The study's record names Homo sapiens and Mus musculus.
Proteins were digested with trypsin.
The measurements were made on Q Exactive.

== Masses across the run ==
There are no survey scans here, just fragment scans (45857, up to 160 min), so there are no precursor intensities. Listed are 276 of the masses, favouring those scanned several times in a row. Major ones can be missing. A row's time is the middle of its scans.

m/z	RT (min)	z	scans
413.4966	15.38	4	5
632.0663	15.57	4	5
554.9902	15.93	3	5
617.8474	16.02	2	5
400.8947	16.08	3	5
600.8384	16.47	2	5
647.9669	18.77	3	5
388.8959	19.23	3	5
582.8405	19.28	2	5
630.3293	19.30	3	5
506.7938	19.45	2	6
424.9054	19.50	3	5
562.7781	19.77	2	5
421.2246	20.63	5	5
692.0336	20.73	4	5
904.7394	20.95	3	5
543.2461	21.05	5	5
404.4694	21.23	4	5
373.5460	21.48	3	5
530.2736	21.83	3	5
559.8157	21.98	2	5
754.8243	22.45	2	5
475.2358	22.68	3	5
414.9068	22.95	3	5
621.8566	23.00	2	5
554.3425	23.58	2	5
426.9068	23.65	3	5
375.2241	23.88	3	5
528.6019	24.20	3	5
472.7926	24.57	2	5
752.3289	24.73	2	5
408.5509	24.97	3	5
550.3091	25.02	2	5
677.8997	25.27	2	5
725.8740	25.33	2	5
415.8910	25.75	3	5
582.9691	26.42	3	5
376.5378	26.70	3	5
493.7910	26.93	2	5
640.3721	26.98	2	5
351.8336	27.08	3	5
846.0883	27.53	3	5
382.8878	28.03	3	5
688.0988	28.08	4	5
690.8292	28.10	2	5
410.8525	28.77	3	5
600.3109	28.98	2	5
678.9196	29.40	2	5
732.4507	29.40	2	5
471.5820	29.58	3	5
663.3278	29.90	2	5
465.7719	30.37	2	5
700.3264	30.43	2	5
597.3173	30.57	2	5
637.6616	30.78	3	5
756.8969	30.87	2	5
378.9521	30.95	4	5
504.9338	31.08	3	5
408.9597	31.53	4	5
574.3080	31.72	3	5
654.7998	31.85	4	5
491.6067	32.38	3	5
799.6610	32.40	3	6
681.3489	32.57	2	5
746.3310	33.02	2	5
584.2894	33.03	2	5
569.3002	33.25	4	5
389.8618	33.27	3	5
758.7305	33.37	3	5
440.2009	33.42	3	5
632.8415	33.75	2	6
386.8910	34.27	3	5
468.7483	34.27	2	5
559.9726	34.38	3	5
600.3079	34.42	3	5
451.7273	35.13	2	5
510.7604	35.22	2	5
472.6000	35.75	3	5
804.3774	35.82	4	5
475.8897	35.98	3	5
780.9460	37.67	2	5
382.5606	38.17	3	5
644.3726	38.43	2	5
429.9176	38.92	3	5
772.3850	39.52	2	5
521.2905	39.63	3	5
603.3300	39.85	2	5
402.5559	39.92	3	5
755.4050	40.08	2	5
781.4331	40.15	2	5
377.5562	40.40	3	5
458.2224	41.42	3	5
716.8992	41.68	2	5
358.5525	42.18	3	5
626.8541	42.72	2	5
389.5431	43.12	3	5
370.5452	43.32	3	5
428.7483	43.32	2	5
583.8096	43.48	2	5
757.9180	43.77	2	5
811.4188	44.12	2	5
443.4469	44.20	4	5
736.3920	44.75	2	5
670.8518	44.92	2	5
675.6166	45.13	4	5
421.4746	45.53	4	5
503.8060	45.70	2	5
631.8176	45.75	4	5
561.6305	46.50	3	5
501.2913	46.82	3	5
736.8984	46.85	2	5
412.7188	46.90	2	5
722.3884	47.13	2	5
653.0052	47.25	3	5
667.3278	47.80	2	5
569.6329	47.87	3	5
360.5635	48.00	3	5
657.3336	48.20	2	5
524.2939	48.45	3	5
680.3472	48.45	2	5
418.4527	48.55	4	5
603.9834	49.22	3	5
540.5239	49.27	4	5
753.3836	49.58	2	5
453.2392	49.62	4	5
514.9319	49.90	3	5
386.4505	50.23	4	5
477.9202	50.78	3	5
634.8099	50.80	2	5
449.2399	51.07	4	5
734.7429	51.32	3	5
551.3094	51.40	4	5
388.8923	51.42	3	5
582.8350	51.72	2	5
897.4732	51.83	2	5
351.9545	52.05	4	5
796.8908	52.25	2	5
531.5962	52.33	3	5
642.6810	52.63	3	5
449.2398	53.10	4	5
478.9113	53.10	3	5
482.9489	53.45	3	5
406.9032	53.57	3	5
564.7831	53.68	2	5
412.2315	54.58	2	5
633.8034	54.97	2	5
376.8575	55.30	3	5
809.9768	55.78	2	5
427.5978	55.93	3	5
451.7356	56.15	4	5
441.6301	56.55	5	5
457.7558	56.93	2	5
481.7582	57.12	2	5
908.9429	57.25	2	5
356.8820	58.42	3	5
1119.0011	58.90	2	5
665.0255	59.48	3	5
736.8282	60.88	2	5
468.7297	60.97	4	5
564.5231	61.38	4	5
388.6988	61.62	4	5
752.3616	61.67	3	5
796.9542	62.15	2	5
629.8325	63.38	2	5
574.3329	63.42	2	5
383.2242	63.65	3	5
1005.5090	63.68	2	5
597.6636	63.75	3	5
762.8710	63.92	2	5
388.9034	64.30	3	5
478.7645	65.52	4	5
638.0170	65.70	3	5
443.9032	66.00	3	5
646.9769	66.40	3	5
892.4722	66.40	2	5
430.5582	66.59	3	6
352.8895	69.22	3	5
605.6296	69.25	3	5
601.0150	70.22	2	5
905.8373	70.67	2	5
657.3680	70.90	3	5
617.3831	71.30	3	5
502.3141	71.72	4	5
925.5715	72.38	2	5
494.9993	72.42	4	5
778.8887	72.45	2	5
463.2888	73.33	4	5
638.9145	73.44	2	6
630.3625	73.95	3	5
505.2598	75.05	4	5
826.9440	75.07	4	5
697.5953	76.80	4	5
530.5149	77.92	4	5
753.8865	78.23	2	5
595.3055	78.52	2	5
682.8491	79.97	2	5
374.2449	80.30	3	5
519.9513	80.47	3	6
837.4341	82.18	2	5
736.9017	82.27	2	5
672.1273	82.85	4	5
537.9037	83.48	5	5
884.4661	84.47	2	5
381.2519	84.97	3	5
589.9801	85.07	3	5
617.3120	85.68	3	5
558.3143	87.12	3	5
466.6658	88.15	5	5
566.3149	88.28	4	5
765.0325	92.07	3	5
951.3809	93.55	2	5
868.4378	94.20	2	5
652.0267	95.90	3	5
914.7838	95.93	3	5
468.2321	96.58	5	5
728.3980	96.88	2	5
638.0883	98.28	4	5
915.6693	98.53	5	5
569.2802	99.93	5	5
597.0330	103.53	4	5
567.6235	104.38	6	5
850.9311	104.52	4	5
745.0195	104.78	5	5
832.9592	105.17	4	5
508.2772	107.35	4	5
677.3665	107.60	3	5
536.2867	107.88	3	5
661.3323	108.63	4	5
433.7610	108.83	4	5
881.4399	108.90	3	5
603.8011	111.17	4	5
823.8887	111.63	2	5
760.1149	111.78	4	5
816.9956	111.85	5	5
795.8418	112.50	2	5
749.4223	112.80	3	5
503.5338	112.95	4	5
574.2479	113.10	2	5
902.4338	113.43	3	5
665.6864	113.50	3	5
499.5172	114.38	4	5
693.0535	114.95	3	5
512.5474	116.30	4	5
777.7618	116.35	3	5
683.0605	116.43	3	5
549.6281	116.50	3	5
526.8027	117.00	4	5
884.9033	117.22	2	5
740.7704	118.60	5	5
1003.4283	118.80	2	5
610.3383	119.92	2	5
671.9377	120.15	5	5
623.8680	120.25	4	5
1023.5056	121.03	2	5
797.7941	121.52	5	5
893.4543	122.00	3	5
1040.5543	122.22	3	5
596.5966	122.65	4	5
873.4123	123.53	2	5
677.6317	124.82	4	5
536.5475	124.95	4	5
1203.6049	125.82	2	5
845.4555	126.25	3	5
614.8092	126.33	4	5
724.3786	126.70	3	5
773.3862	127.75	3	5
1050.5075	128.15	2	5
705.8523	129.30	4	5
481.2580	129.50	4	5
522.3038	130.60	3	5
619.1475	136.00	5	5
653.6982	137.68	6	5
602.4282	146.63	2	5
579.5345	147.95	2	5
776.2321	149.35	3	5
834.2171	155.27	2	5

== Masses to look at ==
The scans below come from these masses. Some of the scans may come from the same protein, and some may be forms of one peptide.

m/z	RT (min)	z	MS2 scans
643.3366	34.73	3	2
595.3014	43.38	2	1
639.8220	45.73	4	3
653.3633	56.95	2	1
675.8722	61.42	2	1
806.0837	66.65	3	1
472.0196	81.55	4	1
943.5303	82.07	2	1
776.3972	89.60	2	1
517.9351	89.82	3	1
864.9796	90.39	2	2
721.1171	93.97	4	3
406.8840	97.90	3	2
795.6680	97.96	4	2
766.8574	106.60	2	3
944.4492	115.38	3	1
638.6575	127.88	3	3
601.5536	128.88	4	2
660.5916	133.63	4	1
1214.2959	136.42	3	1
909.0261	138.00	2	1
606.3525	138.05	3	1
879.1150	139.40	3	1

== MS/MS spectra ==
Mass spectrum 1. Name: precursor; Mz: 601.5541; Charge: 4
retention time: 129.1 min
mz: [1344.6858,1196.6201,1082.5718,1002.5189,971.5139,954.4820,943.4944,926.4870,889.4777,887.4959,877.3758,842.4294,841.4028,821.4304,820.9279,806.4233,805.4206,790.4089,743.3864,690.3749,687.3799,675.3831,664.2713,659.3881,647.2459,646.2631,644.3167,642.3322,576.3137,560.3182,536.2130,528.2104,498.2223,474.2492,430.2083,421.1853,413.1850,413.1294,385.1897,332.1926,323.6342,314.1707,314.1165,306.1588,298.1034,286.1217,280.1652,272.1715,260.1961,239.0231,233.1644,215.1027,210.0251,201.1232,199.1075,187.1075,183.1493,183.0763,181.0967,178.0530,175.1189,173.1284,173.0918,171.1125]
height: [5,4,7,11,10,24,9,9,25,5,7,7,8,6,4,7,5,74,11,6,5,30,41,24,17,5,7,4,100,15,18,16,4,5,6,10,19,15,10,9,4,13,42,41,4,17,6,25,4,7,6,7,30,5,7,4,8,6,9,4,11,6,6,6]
Likeliest peptide: FGERGFFIKPTVFGGVQDDMR
Chance of being right: 99%
Marked peaks: {"y(1)": 175.1189, "y(2)": 306.1588, "y(5)-18^2": 323.6342, "y(3)": 421.1853, "y(4)": 536.2130, "y(5)-18": 646.2631, "y(5)-17": 647.2459, "y(5)": 664.2713, "b(12)^2": 690.3749, "b(15)^2": 820.9279, "b(15)^2 isotope": 821.4304, "b(7)": 841.4028, "y(8)": 877.3758, "a(8)": 926.4870, "b(8)": 954.4820, "b(9)": 1082.5718}

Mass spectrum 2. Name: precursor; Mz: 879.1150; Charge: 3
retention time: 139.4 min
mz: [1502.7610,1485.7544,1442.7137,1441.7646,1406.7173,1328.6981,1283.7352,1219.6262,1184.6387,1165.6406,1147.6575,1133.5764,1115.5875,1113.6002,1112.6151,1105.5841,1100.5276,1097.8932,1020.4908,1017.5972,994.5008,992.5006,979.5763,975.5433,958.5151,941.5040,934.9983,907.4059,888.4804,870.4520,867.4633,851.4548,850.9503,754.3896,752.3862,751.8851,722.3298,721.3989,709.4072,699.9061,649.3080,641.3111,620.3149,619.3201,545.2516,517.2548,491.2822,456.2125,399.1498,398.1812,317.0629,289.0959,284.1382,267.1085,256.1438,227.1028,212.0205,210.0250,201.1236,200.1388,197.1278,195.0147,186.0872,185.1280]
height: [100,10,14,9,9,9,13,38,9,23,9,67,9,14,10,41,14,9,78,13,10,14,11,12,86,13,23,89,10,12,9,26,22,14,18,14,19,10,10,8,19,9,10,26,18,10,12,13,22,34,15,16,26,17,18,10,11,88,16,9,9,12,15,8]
Likeliest peptide: HEPVGVCGQIIPWNFPLVMQGWK
Chance of being right: 90%
Marked peaks: {"internal GQ": 186.0872, "internal PV": 197.1278, "internal EP": 227.1028, "internal PW-28": 256.1438, "b(2)": 267.1085, "internal PW": 284.1382, "internal CGQ": 289.0959, "internal PWN": 398.1812, "internal PWNF": 545.2516, "b(6)": 619.3201, "y(5)": 649.3080, "b(7)": 722.3298, "y(12)^2": 751.8851, "y(12)^2 isotope": 752.3862, "b(9)": 907.4059, "y(8)": 958.5151, "a(10)": 992.5006, "b(10)": 1020.4908, "y(9)": 1105.5841, "b(11)": 1133.5764, "y(10)": 1219.6262, "y(12)": 1502.7610}

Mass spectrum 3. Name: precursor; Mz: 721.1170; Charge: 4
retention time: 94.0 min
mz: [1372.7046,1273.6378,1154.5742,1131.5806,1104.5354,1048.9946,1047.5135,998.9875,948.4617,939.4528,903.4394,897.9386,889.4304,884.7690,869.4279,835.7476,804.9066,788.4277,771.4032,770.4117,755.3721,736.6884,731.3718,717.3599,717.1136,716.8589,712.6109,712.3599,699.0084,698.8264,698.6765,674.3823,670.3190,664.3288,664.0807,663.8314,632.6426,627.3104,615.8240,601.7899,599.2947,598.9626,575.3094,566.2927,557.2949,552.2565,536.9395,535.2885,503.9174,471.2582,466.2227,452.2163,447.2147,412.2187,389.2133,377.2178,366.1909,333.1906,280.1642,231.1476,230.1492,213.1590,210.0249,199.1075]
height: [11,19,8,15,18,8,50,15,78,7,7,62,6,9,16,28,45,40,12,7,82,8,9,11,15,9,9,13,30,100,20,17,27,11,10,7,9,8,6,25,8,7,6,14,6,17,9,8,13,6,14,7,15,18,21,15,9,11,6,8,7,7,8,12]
Likeliest peptide: KTFPTVNPTTGEVIGHVAEGDRADVDR
Chance of being right: 99%
Marked peaks: {"internal PT": 199.1075, "internal VI": 213.1590, "b(2)": 230.1492, "y(6)^2": 366.1909, "b(3)": 377.2178, "y(3)": 389.2133, "internal PTVN": 412.2187, "y(12)^3": 447.2147, "y(8)^2": 452.2163, "y(13)^3": 466.2227, "y(14)^3": 503.9174, "b(10)-18^2": 535.2885, "y(15)^3": 536.9395, "y(10)^2": 552.2565, "y(17)^3": 598.9626, "y(17)^3 isotope": 599.2947, "y(11)^2": 601.7899, "y(18)^3": 632.6426, "y(25)^4": 663.8314, "y(25)^4 isotope": 664.0807, "y(25)^4 2nd isotope": 664.3288, "y(12)^2": 670.3190, "b(6)": 674.3823, "y(20)^3": 698.6765, "y(13)^2": 698.8264, "y(20)^3 isotope": 699.0084, "precursor-17^4": 716.8589, "precursor-17^4 isotope": 717.1136, "precursor-17^4 2nd isotope": 717.3599, "y(6)": 731.3718, "y(21)^3": 736.6884, "y(14)^2": 755.3721, "b(7)-18": 770.4117, "b(7)-17": 771.4032, "b(7)": 788.4277, "y(15)^2": 804.9066, "y(24)^3": 835.7476, "y(16)^2": 869.4279, "y(25)^3": 884.7690, "y(17)-17^2": 889.4304, "y(17)^2": 897.9386, "y(18)-18^2": 939.4528, "y(18)^2": 948.4617, "y(19)^2": 998.9875, "y(20)^2": 1047.5135, "y(21)^2": 1104.5354, "b(12)": 1273.6378, "b(13)": 1372.7046}

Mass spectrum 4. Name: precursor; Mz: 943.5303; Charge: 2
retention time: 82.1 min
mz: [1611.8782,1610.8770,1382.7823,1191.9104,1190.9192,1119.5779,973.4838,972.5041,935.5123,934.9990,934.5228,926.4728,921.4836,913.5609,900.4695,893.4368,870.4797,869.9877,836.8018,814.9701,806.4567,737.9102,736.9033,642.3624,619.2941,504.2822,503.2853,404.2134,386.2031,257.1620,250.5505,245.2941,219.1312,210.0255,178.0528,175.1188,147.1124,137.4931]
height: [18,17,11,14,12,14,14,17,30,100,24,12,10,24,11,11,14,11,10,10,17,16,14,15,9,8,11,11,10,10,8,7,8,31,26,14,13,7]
Likeliest peptide: RSPVKVVFPSGEVVEQK isolated at M+1
Chance of being right: 90%
Marked peaks: {"y(1)": 147.1124, "y(2)-18": 257.1620, "y(3)-18": 386.2031, "y(3)": 404.2134, "y(4)": 503.2853, "b(12)^2": 642.3624, "b(16)^2": 869.9877, "b(8)": 913.5609, "precursor-17^2": 934.5228, "y(9)": 972.5041, "y(10)": 1119.5779, "b(13)": 1382.7823, "b(15)": 1610.8770, "b(15) isotope": 1611.8782}

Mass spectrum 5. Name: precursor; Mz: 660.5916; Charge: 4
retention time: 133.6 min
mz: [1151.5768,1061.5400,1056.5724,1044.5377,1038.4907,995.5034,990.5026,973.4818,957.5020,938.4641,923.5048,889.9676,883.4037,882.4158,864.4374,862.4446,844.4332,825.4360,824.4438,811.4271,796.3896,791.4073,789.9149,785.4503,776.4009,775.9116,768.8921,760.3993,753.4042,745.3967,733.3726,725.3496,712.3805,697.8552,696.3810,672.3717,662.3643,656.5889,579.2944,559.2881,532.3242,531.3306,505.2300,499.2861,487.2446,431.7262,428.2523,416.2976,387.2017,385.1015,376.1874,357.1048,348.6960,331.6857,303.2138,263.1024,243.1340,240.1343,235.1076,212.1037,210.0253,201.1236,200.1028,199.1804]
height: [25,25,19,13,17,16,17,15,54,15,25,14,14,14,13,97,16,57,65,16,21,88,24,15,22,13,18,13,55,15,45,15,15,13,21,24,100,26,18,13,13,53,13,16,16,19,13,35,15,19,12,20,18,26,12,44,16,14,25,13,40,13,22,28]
Likeliest peptide: FDLEKYNQLKDAIAQAEMDLKR
Chance of being right: 99%
Marked peaks: {"internal AQ": 200.1028, "a(2)": 235.1076, "internal LE": 243.1340, "b(2)": 263.1024, "y(2)": 303.2138, "y(5)^2": 331.6857, "b(3)": 376.1874, "y(6)-18^2": 387.2017, "y(3)": 416.2976, "internal LKDA": 428.2523, "y(7)^2": 431.7262, "y(8)-17^2": 487.2446, "b(4)": 505.2300, "y(4)": 531.3306, "y(5)": 662.3643, "b(11)^2": 697.8552, "y(18)^3": 712.3805, "b(12)^2": 733.3726, "b(13)^2": 789.9149, "y(6)": 791.4073, "b(6)": 796.3896, "b(14)^2": 825.4360, "y(7)-18": 844.4332, "y(7)": 862.4446, "y(8)-17": 973.4818, "y(8)": 990.5026, "y(17)-17^2": 995.5034, "b(8)": 1038.4907, "y(9)": 1061.5400, "b(9)": 1151.5768}
Probable co-eluting peptide: IPNIYAIGDVVAGPMLAHK (3+, m/z 660.37): b(6) 672.3717, y(6) 696.3810, y(7) 753.4042, b(7) 785.4503, y(8) 824.4438, b(9) 957.5020, b(10) 1056.5724

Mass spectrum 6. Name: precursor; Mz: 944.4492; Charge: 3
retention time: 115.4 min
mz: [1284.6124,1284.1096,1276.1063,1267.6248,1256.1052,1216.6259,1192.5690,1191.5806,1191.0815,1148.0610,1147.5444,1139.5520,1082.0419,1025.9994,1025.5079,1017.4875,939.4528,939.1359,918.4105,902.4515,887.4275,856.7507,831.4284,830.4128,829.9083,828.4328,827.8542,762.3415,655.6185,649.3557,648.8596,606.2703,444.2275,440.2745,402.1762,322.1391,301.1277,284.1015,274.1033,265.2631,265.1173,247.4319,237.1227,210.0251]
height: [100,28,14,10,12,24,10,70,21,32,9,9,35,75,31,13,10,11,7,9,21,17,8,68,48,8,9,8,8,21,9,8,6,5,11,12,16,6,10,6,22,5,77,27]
Likeliest peptide: TYGESMLYLDGQRHFNSMSGPATLR
Chance of being right: 90%
Marked peaks: {"a(2)": 237.1227, "b(2)": 265.1173, "internal GES": 274.1033, "b(3)": 322.1391, "y(15)^2": 829.9083, "y(15)^2 isotope": 830.4128, "y(16)^2": 887.4275, "y(9)-17": 902.4515, "y(18)^2": 1025.5079, "y(19)^2": 1082.0419, "y(20)^2": 1147.5444, "y(21)^2": 1191.0815, "y(23)^2": 1284.1096}

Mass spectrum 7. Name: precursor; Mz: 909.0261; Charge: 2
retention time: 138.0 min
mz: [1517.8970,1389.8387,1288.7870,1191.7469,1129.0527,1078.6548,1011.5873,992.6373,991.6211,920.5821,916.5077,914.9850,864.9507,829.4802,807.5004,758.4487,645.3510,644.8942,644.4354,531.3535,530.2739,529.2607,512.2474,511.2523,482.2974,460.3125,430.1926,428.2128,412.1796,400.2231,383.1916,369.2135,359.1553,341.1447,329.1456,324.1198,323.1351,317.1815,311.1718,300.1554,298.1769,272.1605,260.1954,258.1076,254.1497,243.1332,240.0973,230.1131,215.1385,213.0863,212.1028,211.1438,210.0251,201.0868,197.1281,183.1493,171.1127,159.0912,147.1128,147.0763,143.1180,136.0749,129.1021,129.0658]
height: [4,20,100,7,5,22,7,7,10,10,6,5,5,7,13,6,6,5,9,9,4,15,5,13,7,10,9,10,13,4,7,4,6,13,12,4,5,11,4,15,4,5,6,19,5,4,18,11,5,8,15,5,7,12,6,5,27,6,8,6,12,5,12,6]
Likeliest peptide: VAEQTPLSALYLASLIK
Chance of being right: 99%
Marked peaks: {"y(1)-18": 129.1021, "imm. Y": 136.0749, "a(2)": 143.1180, "y(1)": 147.1128, "b(2)": 171.1127, "internal PL-28": 183.1493, "internal AE": 201.0868, "internal PL": 211.1438, "internal QT-18": 212.1028, "internal QT": 230.1131, "internal EQ-18": 240.0973, "internal EQ": 258.1076, "y(2)": 260.1954, "a(3)": 272.1605, "internal PLS": 298.1769, "b(3)": 300.1554, "internal AEQ": 329.1456, "internal EQT-18": 341.1447, "internal EQT": 359.1553, "internal PLSA": 369.2135, "b(4)": 428.2128, "internal AEQT": 430.1926, "y(4)": 460.3125, "internal PLSAL": 482.2974, "b(5)-18": 511.2523, "b(5)": 529.2607, "y(5)": 531.3535, "y(6)": 644.4354, "y(12)^2": 644.8942, "y(7)": 807.5004, "y(8)": 920.5821, "y(9)": 991.6211, "y(10)": 1078.6548, "y(11)": 1191.7469, "y(12)": 1288.7870, "y(13)": 1389.8387, "y(14)": 1517.8970}

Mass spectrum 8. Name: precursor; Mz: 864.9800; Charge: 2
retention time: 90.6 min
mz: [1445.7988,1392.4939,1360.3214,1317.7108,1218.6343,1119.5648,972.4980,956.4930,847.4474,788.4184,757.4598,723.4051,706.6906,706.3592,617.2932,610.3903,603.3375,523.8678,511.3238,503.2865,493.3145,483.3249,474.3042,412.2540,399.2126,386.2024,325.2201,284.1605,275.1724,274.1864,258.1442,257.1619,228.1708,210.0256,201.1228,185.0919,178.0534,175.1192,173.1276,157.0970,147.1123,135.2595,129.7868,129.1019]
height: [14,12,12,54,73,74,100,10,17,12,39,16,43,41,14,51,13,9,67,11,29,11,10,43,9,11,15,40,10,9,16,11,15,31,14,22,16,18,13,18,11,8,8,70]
Likeliest peptide: SPVKVVFPSGEVVEQK
Chance of being right: 99%
Marked peaks: {"y(1)-18": 129.1019, "y(1)": 147.1123, "a(2)": 157.0970, "b(2)": 185.0919, "internal VK": 228.1708, "y(2)-18": 257.1619, "y(2)-17": 258.1442, "y(2)": 275.1724, "b(3)": 284.1605, "y(3)-18": 386.2024, "b(4)": 412.2540, "internal KVVF": 474.3042, "a(5)": 483.3249, "b(5)-18": 493.3145, "y(4)": 503.2865, "b(5)": 511.3238, "b(6)": 610.3903, "y(13)^2": 723.4051, "b(7)": 757.4598, "y(7)": 788.4184, "y(9)": 972.4980, "y(10)": 1119.5648, "y(11)": 1218.6343, "y(12)": 1317.7108, "y(13)": 1445.7988}

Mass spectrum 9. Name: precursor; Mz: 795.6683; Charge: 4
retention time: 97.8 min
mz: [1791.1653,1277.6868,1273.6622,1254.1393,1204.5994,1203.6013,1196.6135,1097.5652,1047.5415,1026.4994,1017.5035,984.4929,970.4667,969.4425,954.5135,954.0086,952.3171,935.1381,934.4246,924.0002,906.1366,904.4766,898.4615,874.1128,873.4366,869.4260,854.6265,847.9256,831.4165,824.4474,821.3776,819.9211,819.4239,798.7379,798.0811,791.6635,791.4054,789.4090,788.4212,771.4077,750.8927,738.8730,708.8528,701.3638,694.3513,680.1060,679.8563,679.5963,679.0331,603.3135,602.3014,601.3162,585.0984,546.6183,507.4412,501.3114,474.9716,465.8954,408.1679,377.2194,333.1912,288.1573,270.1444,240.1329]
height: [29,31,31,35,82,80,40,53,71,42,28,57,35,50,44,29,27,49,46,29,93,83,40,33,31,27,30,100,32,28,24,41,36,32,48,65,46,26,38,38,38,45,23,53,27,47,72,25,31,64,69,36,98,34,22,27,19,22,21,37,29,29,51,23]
Against scan 3, this peptide measures about 298.21 Da heavier. The peaks in common include that scan's b(3) and b(7). Moved by the same mass, divided by the ion's charge: that scan's y(8)^2 to 601.3162 (y(11)^2 here), y(10)^2 to 701.3638 (y(13)^2 here), y(11)^2 to 750.8927 (y(14)^2 here), y(12)^2 to 819.4239 (y(15)^2 here), y(12)^3 to 546.6183 (y(15)^3 here).
Likeliest peptide: KTFPTVNPTTGEVIGHVAEGDRADVDRAVK
Chance of being right: 90%
Marked peaks: {"b(3)": 377.2194, "y(15)^3": 546.6183, "y(11)^2": 601.3162, "y(17)^3": 603.3135, "y(13)^2": 701.3638, "y(14)^2": 750.8927, "b(7)-17": 771.4077, "b(7)": 788.4212, "precursor-17^4": 791.4054, "precursor-17^4 isotope": 791.6635, "y(23)^3": 798.0811, "y(15)^2": 819.4239, "y(15)^2 isotope": 819.9211, "y(16)^2": 847.9256, "y(17)^2": 904.4766, "y(27)^3": 935.1381, "y(18)^2": 954.0086, "y(18)^2 isotope": 954.5135, "y(21)^2": 1097.5652, "y(23)^2": 1196.6135}

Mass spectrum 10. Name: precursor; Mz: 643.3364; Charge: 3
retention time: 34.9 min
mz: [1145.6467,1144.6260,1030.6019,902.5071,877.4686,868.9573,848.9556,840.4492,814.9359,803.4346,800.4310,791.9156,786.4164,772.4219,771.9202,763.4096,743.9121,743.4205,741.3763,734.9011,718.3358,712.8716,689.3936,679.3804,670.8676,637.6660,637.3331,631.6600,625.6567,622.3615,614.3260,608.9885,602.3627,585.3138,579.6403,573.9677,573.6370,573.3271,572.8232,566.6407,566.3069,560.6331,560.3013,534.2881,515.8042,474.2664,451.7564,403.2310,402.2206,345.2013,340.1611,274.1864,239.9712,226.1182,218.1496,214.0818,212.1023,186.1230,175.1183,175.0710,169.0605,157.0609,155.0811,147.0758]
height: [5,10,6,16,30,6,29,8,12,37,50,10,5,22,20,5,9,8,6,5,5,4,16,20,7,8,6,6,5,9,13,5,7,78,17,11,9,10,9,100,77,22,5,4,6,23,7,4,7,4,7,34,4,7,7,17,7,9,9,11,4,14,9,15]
Likeliest peptide: SSGPGGQNVNKVNSKAEVR
Chance of being right: 99%
Marked peaks: {"a(2)": 147.0758, "internal GP": 155.0811, "b(2)-18": 157.0609, "b(2)": 175.0710, "y(1)": 175.1183, "internal GPG": 212.1023, "b(3)-18": 214.0818, "y(2)": 274.1864, "internal PGGQ": 340.1611, "y(6)^2": 345.2013, "y(7)^2": 402.2206, "y(3)": 403.2310, "y(8)^2": 451.7564, "y(4)": 474.2664, "y(9)^2": 515.8042, "y(16)^3": 566.3069, "y(16)^3 isotope": 566.6407, "y(10)^2": 572.8232, "y(10)^2 isotope": 573.3271, "y(17)^3": 585.3138, "y(5)": 602.3627, "y(18)^3": 614.3260, "y(11)^2": 622.3615, "precursor-18^3": 637.3331, "precursor-17^3": 637.6660, "y(12)-17^2": 670.8676, "y(12)^2": 679.3804, "y(6)": 689.3936, "y(13)-17^2": 734.9011, "y(13)^2": 743.4205, "y(14)-17^2": 763.4096, "y(14)^2": 771.9202, "y(14)^2 isotope": 772.4219, "y(7)-17": 786.4164, "y(15)-17^2": 791.9156, "y(15)^2": 800.4310, "y(7)": 803.4346, "y(16)-17^2": 840.4492, "y(16)^2": 848.9556, "y(17)-17^2": 868.9573, "y(17)^2": 877.4686, "y(8)": 902.5071, "y(9)": 1030.6019, "y(10)": 1144.6260}

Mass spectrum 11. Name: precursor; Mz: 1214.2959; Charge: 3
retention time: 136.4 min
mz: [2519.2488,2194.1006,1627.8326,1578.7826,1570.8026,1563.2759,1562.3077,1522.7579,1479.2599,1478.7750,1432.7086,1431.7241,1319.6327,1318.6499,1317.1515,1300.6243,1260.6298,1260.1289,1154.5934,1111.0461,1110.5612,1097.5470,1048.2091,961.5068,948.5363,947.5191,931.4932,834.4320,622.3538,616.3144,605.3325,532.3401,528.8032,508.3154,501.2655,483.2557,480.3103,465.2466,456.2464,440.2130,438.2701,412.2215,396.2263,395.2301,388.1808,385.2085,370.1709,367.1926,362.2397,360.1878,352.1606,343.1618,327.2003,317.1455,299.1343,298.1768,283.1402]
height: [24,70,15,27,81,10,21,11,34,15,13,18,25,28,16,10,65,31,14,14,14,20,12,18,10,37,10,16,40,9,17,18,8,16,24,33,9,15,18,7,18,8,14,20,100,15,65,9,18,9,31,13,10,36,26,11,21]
Likeliest peptide: SSAAALPSPILNPDIPYNQLFINNEWQDAVSKK
Chance of being right: 90%
Marked peaks: {"internal LPS": 298.1768, "b(4)-18": 299.1343, "b(4)": 317.1455, "internal AAAL": 327.2003, "a(5)": 360.1878, "y(3)": 362.2397, "b(5)-18": 370.1709, "b(5)": 388.1808, "internal LPSP": 395.2301, "internal PILN": 438.2701, "internal LNPD": 440.2130, "b(6)-18": 483.2557, "b(6)": 501.2655, "internal PSPIL": 508.3154, "y(5)": 532.3401, "internal PSPILN": 622.3538, "y(8)": 961.5068, "y(18)^2": 1097.5470, "y(21)^2": 1260.1289, "y(21)^2 isotope": 1260.6298, "y(11)-18": 1300.6243, "y(22)^2": 1317.1515, "y(11)": 1318.6499, "y(12)": 1431.7241, "y(25)^2": 1478.7750, "y(27)-17^2": 1562.3077, "y(27)^2": 1570.8026, "y(13)": 1578.7826, "y(18)": 2194.1006, "y(21)": 2519.2488}

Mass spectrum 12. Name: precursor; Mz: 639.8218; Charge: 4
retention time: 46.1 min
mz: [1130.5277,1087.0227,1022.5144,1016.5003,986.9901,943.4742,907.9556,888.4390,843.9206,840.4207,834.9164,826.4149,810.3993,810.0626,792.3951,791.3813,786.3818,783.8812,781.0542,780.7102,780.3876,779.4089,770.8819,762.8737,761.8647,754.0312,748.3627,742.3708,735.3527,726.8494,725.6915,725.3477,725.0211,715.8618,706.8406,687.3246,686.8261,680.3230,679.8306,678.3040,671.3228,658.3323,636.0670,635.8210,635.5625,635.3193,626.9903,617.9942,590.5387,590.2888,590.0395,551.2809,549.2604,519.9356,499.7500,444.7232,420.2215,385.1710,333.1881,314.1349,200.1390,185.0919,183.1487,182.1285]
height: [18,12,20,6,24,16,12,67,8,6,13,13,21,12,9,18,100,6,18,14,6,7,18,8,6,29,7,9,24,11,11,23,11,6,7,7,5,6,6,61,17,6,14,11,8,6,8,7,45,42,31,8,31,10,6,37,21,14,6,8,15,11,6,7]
Likeliest peptide: KAPSEASAQEQREKQPLEESASR
Chance of being right: 99%
Marked peaks: {"b(2)-18": 182.1285, "internal PS": 185.0919, "b(2)": 200.1390, "internal PSE": 314.1349, "y(3)": 333.1881, "internal APSE": 385.1710, "y(4)": 420.2215, "y(8)^2": 444.7232, "y(9)-18^2": 499.7500, "y(13)^3": 519.9356, "y(5)": 549.2604, "y(21)^4": 590.0395, "y(21)^4 isotope": 590.2888, "y(21)^4 2nd isotope": 590.5387, "b(17)^3": 626.9903, "precursor-18^4": 635.3193, "precursor-17^4": 635.5625, "y(17)^3": 658.3323, "y(6)": 678.3040, "b(13)^2": 706.8406, "y(19)^3": 725.0211, "b(8)-17": 725.3477, "b(8)": 742.3708, "y(20)^3": 754.0312, "b(14)^2": 770.8819, "y(13)^2": 779.4089, "y(21)^3": 786.3818, "y(7)": 791.3813, "y(22)^3": 810.0626, "y(22)^3 isotope": 810.3993, "b(15)-17^2": 826.4149, "b(15)^2": 834.9164, "y(14)^2": 843.9206, "y(8)": 888.4390, "y(15)^2": 907.9556, "y(16)^2": 943.4742, "y(17)^2": 986.9901, "y(9)": 1016.5003, "y(18)^2": 1022.5144, "y(19)^2": 1087.0227, "y(20)^2": 1130.5277}

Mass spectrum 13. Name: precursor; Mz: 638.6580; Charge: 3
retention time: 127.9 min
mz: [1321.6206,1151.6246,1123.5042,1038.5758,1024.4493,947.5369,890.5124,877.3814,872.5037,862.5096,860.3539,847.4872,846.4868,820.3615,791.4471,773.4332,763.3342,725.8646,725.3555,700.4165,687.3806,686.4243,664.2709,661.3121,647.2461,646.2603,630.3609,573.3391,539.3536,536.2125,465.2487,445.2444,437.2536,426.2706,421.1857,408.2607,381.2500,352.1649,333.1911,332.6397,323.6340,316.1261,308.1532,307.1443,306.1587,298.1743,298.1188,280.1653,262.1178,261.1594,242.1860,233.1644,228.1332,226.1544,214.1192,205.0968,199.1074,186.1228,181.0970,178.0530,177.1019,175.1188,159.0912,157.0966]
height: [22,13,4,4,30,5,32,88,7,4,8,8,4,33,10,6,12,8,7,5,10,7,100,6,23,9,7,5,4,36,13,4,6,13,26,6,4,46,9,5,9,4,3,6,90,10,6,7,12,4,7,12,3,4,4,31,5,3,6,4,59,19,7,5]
Relative to scan 1, the neutral mass is about 489.24 Da lighter. Shared peaks include scan 1's y(1), y(2), y(3), y(4), y(5) and y(8). Shifted by that mass: that scan's b(7) to 352.1649 (b(3) here), b(8) to 465.2487 (b(4) here).
Likeliest peptide: GFFIKPTVFGGVQDDMR
Chance of being right: 99%
Marked peaks: {"internal GV": 157.0966, "y(1)": 175.1188, "a(2)": 177.1019, "internal PT-18": 181.0970, "internal PT": 199.1074, "b(2)": 205.0968, "internal GGV": 214.1192, "internal KP": 226.1544, "internal VQ": 228.1332, "internal FI-28": 233.1644, "internal IK": 242.1860, "internal FI": 261.1594, "internal FGG": 262.1178, "internal PTV-18": 280.1653, "internal PTV": 298.1743, "y(2)": 306.1587, "y(5)-18^2": 323.6340, "y(5)^2": 332.6397, "b(3)": 352.1649, "y(3)": 421.1857, "internal KPTV": 426.2706, "a(4)": 437.2536, "internal PTVF": 445.2444, "b(4)": 465.2487, "y(4)": 536.2125, "y(5)-18": 646.2603, "y(5)-17": 647.2461, "y(12)^2": 661.3121, "y(5)": 664.2709, "y(13)^2": 725.3555, "y(6)": 763.3342, "b(7)-18": 773.4332, "b(7)": 791.4471, "y(7)": 820.3615, "y(8)-17": 860.3539, "b(8)-18": 872.5037, "y(8)": 877.3814, "b(8)": 890.5124, "y(9)": 1024.4493, "b(11)": 1151.6246, "y(12)": 1321.6206}

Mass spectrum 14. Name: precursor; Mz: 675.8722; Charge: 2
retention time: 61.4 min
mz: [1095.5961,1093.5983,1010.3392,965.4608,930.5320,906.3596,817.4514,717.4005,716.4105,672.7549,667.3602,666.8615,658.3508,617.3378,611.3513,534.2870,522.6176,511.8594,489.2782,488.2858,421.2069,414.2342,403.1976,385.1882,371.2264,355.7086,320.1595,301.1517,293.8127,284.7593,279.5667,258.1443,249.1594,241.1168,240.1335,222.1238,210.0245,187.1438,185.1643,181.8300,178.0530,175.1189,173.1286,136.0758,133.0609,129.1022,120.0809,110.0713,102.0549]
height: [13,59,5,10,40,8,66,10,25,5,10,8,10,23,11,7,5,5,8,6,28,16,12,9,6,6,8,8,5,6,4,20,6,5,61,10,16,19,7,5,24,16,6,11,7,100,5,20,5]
Likeliest peptide: EKYLTVQNTVR
Chance of being right: 99%
Marked peaks: {"a(1)": 102.0549, "imm. Y": 136.0758, "y(1)": 175.1189, "b(2)-18": 240.1335, "b(2)-17": 241.1168, "b(2)": 258.1443, "b(3)-18": 403.1976, "b(3)": 421.2069, "y(4)": 489.2782, "b(4)": 534.2870, "y(10)^2": 611.3513, "y(5)": 617.3378, "precursor-18^2": 666.8615, "precursor-17^2": 667.3602, "y(6)": 716.4105, "y(7)": 817.4514, "y(8)": 930.5320, "y(9)": 1093.5983}

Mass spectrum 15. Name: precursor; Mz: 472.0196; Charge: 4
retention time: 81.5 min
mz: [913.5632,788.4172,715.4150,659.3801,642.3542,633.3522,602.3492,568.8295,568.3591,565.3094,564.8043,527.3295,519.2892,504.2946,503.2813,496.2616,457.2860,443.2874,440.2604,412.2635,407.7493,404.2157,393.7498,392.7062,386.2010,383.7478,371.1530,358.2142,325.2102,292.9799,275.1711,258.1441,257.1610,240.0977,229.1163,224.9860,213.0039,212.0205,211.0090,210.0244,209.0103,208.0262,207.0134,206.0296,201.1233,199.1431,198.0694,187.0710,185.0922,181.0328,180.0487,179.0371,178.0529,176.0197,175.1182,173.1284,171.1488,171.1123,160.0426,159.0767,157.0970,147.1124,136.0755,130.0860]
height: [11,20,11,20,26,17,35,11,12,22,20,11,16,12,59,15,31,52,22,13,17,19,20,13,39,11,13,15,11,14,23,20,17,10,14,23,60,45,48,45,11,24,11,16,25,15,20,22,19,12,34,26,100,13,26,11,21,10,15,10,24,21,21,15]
Against scan 8, the neutral mass is about 156.10 Da heavier. Recurring here: that scan's y(1), y(2), y(4) and y(7). Moved by the same mass: scan 8's b(3) to 440.2604 (b(4) here), b(4) to 568.3591 (b(5) here), b(7) to 913.5632 (b(8) here).
Likeliest peptide: RSPVKVVFPSGEVVEQK
Chance of being right: 99%
Marked peaks: {"y(1)-17": 130.0860, "y(1)": 147.1124, "y(2)-18": 257.1610, "y(2)-17": 258.1441, "y(2)": 275.1711, "b(6)-18^2": 325.2102, "internal PSGE": 371.1530, "b(7)^2": 383.7478, "y(3)-18": 386.2010, "y(3)": 404.2157, "a(4)": 412.2635, "b(4)": 440.2604, "b(8)^2": 457.2860, "y(4)": 503.2813, "b(5)": 568.3591, "b(11)-18^2": 568.8295, "y(5)": 602.3492, "b(12)-18^2": 633.3522, "b(12)^2": 642.3542, "y(7)": 788.4172, "b(8)": 913.5632}

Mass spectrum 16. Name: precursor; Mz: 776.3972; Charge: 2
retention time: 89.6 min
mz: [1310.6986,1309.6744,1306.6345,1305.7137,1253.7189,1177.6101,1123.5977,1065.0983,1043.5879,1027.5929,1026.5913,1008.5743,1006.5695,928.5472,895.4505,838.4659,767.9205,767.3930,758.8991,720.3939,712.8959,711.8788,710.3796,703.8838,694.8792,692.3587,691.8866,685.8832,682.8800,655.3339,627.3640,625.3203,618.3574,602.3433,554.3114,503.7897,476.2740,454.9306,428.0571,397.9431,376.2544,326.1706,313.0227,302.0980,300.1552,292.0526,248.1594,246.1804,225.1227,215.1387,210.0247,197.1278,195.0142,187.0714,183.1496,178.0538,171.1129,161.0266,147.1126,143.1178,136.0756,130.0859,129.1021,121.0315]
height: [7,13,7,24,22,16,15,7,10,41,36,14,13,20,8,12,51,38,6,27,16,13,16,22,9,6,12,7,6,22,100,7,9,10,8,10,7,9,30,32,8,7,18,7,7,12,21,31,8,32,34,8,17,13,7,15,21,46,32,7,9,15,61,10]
Likeliest peptide: ELGEDGLKAYTEVK
Chance of being right: 99%
Marked peaks: {"y(1)-18": 129.1021, "y(1)-17": 130.0859, "imm. Y": 136.0756, "y(1)": 147.1126, "a(2)": 215.1387, "b(2)-18": 225.1227, "y(2)": 246.1804, "b(3)": 300.1552, "internal GED": 302.0980, "y(4)": 476.2740, "y(12)^2": 655.3339, "y(6)-18": 692.3587, "y(6)": 710.3796, "y(13)^2": 711.8788, "precursor-18^2": 767.3930, "y(7)": 838.4659, "b(9)-18": 895.4505, "y(9)": 1008.5743, "y(10)": 1123.5977, "b(12)": 1306.6345, "y(12)": 1309.6744}

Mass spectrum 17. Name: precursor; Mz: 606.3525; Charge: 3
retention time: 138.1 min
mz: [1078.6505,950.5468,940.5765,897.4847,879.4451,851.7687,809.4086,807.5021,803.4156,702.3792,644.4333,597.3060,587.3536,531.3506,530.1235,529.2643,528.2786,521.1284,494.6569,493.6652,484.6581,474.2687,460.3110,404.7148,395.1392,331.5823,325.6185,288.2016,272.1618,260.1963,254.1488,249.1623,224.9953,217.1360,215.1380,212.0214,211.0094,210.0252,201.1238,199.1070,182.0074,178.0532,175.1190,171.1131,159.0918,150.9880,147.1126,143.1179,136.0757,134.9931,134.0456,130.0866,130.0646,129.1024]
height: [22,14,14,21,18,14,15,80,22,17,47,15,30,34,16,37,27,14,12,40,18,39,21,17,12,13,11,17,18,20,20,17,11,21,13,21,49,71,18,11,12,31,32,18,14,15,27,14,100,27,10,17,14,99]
The same neutral mass as scan 7, at another charge and at about the same time. The peaks in common include that scan's b(5), y(1), y(2), y(4), y(5), y(6), y(7) and y(10).
Likeliest peptide: VAEQTPLSALYLASLIK
Chance of being right: 99%
Marked peaks: {"y(1)-18": 129.1024, "y(1)-17": 130.0866, "imm. Y": 136.0757, "a(2)": 143.1179, "y(1)": 147.1126, "b(2)": 171.1131, "y(2)": 260.1963, "a(3)": 272.1618, "y(4)": 460.3110, "b(5)": 529.2643, "y(5)": 531.3506, "y(6)": 644.4333, "y(7)": 807.5021, "b(8)-17": 809.4086, "b(9)-18": 879.4451, "y(10)": 1078.6505}

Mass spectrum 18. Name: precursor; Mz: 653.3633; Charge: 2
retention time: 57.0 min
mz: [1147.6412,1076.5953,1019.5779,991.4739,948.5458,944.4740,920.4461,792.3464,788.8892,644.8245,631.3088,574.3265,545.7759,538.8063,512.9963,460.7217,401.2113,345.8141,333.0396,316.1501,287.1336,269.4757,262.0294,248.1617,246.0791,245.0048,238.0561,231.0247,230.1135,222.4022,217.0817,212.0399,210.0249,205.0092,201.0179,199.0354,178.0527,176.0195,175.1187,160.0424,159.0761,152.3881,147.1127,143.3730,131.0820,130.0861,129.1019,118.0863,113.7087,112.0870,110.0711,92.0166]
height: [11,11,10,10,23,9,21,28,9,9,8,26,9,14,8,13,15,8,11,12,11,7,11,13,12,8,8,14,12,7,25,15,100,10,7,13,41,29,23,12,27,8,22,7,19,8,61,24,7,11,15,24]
Likeliest peptide: SAAGAGCSKVLLTK
Chance of being right: 90%
Marked peaks: {"y(1)-18": 129.1019, "y(1)-17": 130.0861, "a(2)": 131.0820, "y(1)": 147.1127, "b(2)": 159.0761, "b(3)": 230.1135, "y(2)": 248.1617, "b(4)": 287.1336, "y(11)^2": 538.8063, "y(12)^2": 574.3265, "y(9)": 948.5458, "y(10)": 1019.5779, "y(11)": 1076.5953, "y(12)": 1147.6412}

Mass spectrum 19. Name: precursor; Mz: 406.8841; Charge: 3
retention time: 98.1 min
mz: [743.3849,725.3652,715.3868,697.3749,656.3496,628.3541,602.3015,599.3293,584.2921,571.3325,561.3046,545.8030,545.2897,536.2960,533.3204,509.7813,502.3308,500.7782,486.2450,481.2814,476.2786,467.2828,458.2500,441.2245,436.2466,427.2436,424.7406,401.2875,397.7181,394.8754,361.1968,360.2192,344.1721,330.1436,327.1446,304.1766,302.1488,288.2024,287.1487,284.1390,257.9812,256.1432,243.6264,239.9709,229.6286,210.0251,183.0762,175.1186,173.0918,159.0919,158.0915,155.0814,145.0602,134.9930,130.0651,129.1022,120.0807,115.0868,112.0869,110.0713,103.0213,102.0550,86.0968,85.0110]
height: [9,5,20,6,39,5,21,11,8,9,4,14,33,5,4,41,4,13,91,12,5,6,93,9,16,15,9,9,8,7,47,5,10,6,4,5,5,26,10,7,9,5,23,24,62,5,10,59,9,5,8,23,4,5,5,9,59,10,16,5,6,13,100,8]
Likeliest peptide: EAFRLGSPWR
Chance of being right: 99%
Marked peaks: {"imm. L/I": 86.0968, "a(1)": 102.0550, "imm. R-17": 112.0869, "imm. F": 120.0807, "internal GS": 145.0602, "y(1)-17": 158.0915, "imm. W": 159.0919, "a(2)": 173.0918, "y(1)": 175.1186, "b(2)-18": 183.0762, "y(3)^2": 229.6286, "b(4)-18^2": 243.6264, "internal PW-28": 256.1432, "internal PW": 284.1390, "internal FR": 304.1766, "b(3)-18": 330.1436, "y(2)-17": 344.1721, "y(2)": 361.1968, "y(7)-18^2": 427.2436, "y(7)^2": 436.2466, "y(3)-17": 441.2245, "y(3)": 458.2500, "b(4)-18": 486.2450, "y(8)-18^2": 500.7782, "y(8)^2": 509.7813, "y(9)-18^2": 536.2960, "y(5)-18": 584.2921, "b(5)-18": 599.3293, "y(5)": 602.3015, "b(6)-18": 656.3496, "y(6)-18": 697.3749, "y(6)": 715.3868, "b(7)-18": 743.3849}

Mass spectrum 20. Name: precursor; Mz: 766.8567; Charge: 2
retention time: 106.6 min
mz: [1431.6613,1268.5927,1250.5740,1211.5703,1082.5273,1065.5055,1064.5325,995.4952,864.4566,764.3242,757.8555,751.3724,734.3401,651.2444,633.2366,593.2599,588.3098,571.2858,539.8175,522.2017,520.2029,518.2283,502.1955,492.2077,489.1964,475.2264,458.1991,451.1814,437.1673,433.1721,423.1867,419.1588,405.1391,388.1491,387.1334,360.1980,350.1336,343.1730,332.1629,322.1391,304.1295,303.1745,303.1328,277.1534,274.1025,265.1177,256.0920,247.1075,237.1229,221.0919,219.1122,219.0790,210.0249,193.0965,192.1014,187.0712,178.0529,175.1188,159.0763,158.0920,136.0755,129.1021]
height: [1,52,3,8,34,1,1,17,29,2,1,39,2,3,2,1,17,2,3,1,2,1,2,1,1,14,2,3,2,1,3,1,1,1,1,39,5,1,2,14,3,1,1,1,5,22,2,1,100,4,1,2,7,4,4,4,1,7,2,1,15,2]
Likeliest peptide: TYGESMLYLDGQR
Chance of being right: 99%
Marked peaks: {"imm. Y": 136.0755, "y(1)-17": 158.0920, "internal GE-28": 159.0763, "y(1)": 175.1188, "internal GE": 187.0712, "internal YG-28": 193.0965, "internal SM": 219.0790, "internal YG": 221.0919, "a(2)": 237.1229, "b(2)-18": 247.1075, "internal GES-18": 256.0920, "b(2)": 265.1177, "internal GES": 274.1025, "internal LY": 277.1534, "y(2)": 303.1745, "b(3)-18": 304.1295, "b(3)": 322.1391, "internal SML": 332.1629, "y(3)-17": 343.1730, "internal YGE": 350.1336, "y(3)": 360.1980, "a(4)": 423.1867, "b(4)-18": 433.1721, "internal YGES": 437.1673, "b(4)": 451.1814, "y(4)-17": 458.1991, "y(4)": 475.2264, "b(5)-18": 520.2029, "y(5)-17": 571.2858, "y(5)": 588.3098, "b(6)-18": 651.2444, "y(6)-17": 734.3401, "y(6)": 751.3724, "precursor-18^2": 757.8555, "b(7)-18": 764.3242, "y(7)": 864.4566, "y(8)": 995.4952, "y(9)-17": 1065.5055, "y(9)": 1082.5273, "y(10)": 1211.5703, "y(11)-18": 1250.5740, "y(11)": 1268.5927, "y(12)": 1431.6613}

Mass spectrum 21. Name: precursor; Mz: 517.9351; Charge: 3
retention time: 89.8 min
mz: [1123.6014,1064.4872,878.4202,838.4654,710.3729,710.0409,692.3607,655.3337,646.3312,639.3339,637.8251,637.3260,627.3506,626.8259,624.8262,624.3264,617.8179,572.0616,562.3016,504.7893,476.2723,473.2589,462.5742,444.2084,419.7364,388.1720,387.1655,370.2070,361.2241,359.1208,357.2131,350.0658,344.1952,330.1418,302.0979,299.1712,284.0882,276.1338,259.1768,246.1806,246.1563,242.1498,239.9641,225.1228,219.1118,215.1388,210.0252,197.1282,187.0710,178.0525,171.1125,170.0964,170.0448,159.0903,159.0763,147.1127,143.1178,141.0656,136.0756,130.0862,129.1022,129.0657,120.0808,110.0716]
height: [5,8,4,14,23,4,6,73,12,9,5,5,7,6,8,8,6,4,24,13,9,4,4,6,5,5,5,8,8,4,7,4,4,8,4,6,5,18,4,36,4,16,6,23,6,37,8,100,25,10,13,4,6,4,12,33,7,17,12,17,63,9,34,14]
Same neutral mass as scan 16, at another charge and at about the same time. Shared peaks include scan 16's y(1), y(2), y(4), y(6), y(7), y(10) and y(12)^2.
Likeliest peptide: ELGEDGLKAYTEVK
Chance of being right: 99%
Marked peaks: {"y(1)-18": 129.1022, "y(1)-17": 130.0862, "imm. Y": 136.0756, "internal LG-28": 143.1178, "y(1)": 147.1127, "internal GE-28": 159.0763, "internal LG": 171.1125, "internal GE": 187.0710, "a(2)": 215.1388, "b(2)-18": 225.1228, "y(2)": 246.1806, "internal GED-18": 284.0882, "internal GED": 302.0979, "y(3)-18": 357.2131, "internal GEDG": 359.1208, "y(7)^2": 419.7364, "y(4)": 476.2723, "y(9)^2": 504.7893, "y(10)^2": 562.3016, "y(11)-18^2": 617.8179, "y(11)^2": 626.8259, "y(5)": 639.3339, "y(12)-18^2": 646.3312, "y(12)^2": 655.3337, "y(6)-18": 692.3607, "y(6)": 710.3729, "y(7)": 838.4654, "y(10)": 1123.6014}

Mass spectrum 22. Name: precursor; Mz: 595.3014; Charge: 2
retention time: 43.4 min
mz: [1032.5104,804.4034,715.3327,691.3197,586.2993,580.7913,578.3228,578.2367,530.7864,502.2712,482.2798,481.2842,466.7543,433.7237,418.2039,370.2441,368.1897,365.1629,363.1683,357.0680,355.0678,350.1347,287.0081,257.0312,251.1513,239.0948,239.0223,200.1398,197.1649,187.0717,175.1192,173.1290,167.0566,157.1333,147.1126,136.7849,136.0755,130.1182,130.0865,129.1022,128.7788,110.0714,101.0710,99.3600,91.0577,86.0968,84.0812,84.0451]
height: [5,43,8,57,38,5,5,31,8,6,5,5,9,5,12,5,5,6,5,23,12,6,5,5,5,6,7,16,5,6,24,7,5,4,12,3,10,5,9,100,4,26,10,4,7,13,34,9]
Likeliest peptide: EGAKLLC[Carbamidomethyl]GGER
Chance of being right: 98%
Marked peaks: {"imm. E-18": 84.0451, "imm. K-17": 84.0812, "imm. L/I": 86.0968, "y(1)": 175.1192, "b(2)": 187.0717, "b(4)-18": 368.1897, "internal GAKL": 370.2441, "y(4)": 418.2039, "y(8)^2": 466.7543, "y(9)^2": 502.2712, "y(10)^2": 530.7864, "y(5)": 578.2367, "precursor-18^2": 586.2993, "y(6)": 691.3197, "y(7)": 804.4034}

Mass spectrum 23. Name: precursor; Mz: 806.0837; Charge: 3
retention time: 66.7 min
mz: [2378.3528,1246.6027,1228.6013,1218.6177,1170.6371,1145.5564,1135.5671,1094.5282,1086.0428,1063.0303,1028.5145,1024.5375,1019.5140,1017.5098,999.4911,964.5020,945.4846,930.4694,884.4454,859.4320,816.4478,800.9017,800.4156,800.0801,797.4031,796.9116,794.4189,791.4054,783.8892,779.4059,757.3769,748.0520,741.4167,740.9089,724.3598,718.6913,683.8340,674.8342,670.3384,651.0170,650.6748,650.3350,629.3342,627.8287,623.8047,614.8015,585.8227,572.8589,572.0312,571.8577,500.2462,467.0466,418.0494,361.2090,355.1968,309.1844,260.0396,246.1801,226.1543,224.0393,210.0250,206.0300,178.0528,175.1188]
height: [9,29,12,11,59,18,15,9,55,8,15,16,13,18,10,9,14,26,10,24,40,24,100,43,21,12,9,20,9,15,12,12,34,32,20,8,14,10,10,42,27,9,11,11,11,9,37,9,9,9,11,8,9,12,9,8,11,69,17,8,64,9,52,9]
Likeliest peptide: IRDMITEASQTPKEPTKEDVK
Chance of being right: 99%
Marked peaks: {"internal PK": 226.1543, "y(2)": 246.1801, "internal PKE": 355.1968, "y(3)": 361.2090, "b(9)-18^2": 500.2462, "y(10)^2": 585.8227, "b(11)-18^2": 614.8015, "b(11)^2": 623.8047, "y(11)-17^2": 627.8287, "b(5)": 629.3342, "internal PTKEDV": 670.3384, "y(14)^2": 779.4059, "precursor-18^3": 800.0801, "precursor-17^3": 800.4156, "b(14)^2": 800.9017, "y(7)": 816.4478, "b(7)": 859.4320, "b(8)": 930.4694, "y(8)": 945.4846, "b(9)-18": 999.4911, "b(9)": 1017.5098, "b(18)-18^2": 1019.5140, "b(18)^2": 1028.5145, "b(19)^2": 1086.0428, "b(20)^2": 1135.5671, "b(10)": 1145.5564, "y(10)": 1170.6371, "a(11)": 1218.6177, "b(11)-18": 1228.6013, "b(11)": 1246.6027}

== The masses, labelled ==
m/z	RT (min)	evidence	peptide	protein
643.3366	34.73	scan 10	SSGPGGQNVNKVNSKAEVR	MRPL58
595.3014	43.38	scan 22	EGAKLLC[Carbamidomethyl]GGER	ALDH1B1
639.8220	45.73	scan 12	KAPSEASAQEQREKQPLEESASR	MRM3
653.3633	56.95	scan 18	SAAGAGCSKVLLTK	MRM3
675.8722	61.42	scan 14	EKYLTVQNTVR	ACOT9
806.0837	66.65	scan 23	IRDMITEASQTPKEPTKEDVK	MRPL58
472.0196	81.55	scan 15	RSPVKVVFPSGEVVEQK	MRM3
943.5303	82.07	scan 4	RSPVKVVFPSGEVVEQK isolated at M+1	MRM3
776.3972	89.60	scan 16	ELGEDGLKAYTEVK	ALDH1B1
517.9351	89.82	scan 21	ELGEDGLKAYTEVK	ALDH1B1
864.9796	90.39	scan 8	SPVKVVFPSGEVVEQK	MRM3
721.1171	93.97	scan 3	KTFPTVNPTTGEVIGHVAEGDRADVDR	ALDH1B1
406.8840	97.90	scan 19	EAFRLGSPWR	ALDH1B1
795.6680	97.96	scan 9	KTFPTVNPTTGEVIGHVAEGDRADVDRAVK	ALDH1B1
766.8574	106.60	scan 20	TYGESMLYLDGQR	ACOT9 (or a close relative)
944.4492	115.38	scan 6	TYGESMLYLDGQRHFNSMSGPATLR	ACOT9
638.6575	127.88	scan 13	GFFIKPTVFGGVQDDMR	ALDH1B1
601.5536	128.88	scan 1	FGERGFFIKPTVFGGVQDDMR	ALDH1B1
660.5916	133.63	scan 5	FDLEKYNQLKDAIAQAEMDLKR	MCU
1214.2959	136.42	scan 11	SSAAALPSPILNPDIPYNQLFINNEWQDAVSKK	ALDH1B1
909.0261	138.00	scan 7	VAEQTPLSALYLASLIK	ALDH1B1
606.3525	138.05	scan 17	VAEQTPLSALYLASLIK	ALDH1B1
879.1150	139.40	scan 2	HEPVGVCGQIIPWNFPLVMQGWK	ALDH1B1

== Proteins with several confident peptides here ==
- Scans 1, 2, 3, 7, 9, 11, 13, 16, 17, 19, 21 and 22: 10 peptides of Aldehyde dehydrogenase X, mitochondrial (ALDH1B1, P30837). These scans cover residues 20-81, 85-94, 173-195, 210-226, 380-411 and 493-506 of its 517 residues.
- Scans 4, 8, 12, 15 and 18: 4 peptides of rRNA methyltransferase 3, mitochondrial (MRM3, Q9HC36). These scans cover residues 35-51, 60-82 and 229-242 of its 420 residues.
- Scans 6, 14 and 20: 3 peptides of Acyl-coenzyme A thioesterase 9, mitochondrial (ACOT9, Q9Y305). These scans cover residues 102-112 and 408-432 of its 439 residues. 1 of the peptides could also come from a close relative.
- Scans 10 and 23: 2 peptides of Large ribosomal subunit protein mL62 (MRPL58, Q14197). These scans cover residues 84-102 and 154-174 of its 206 residues.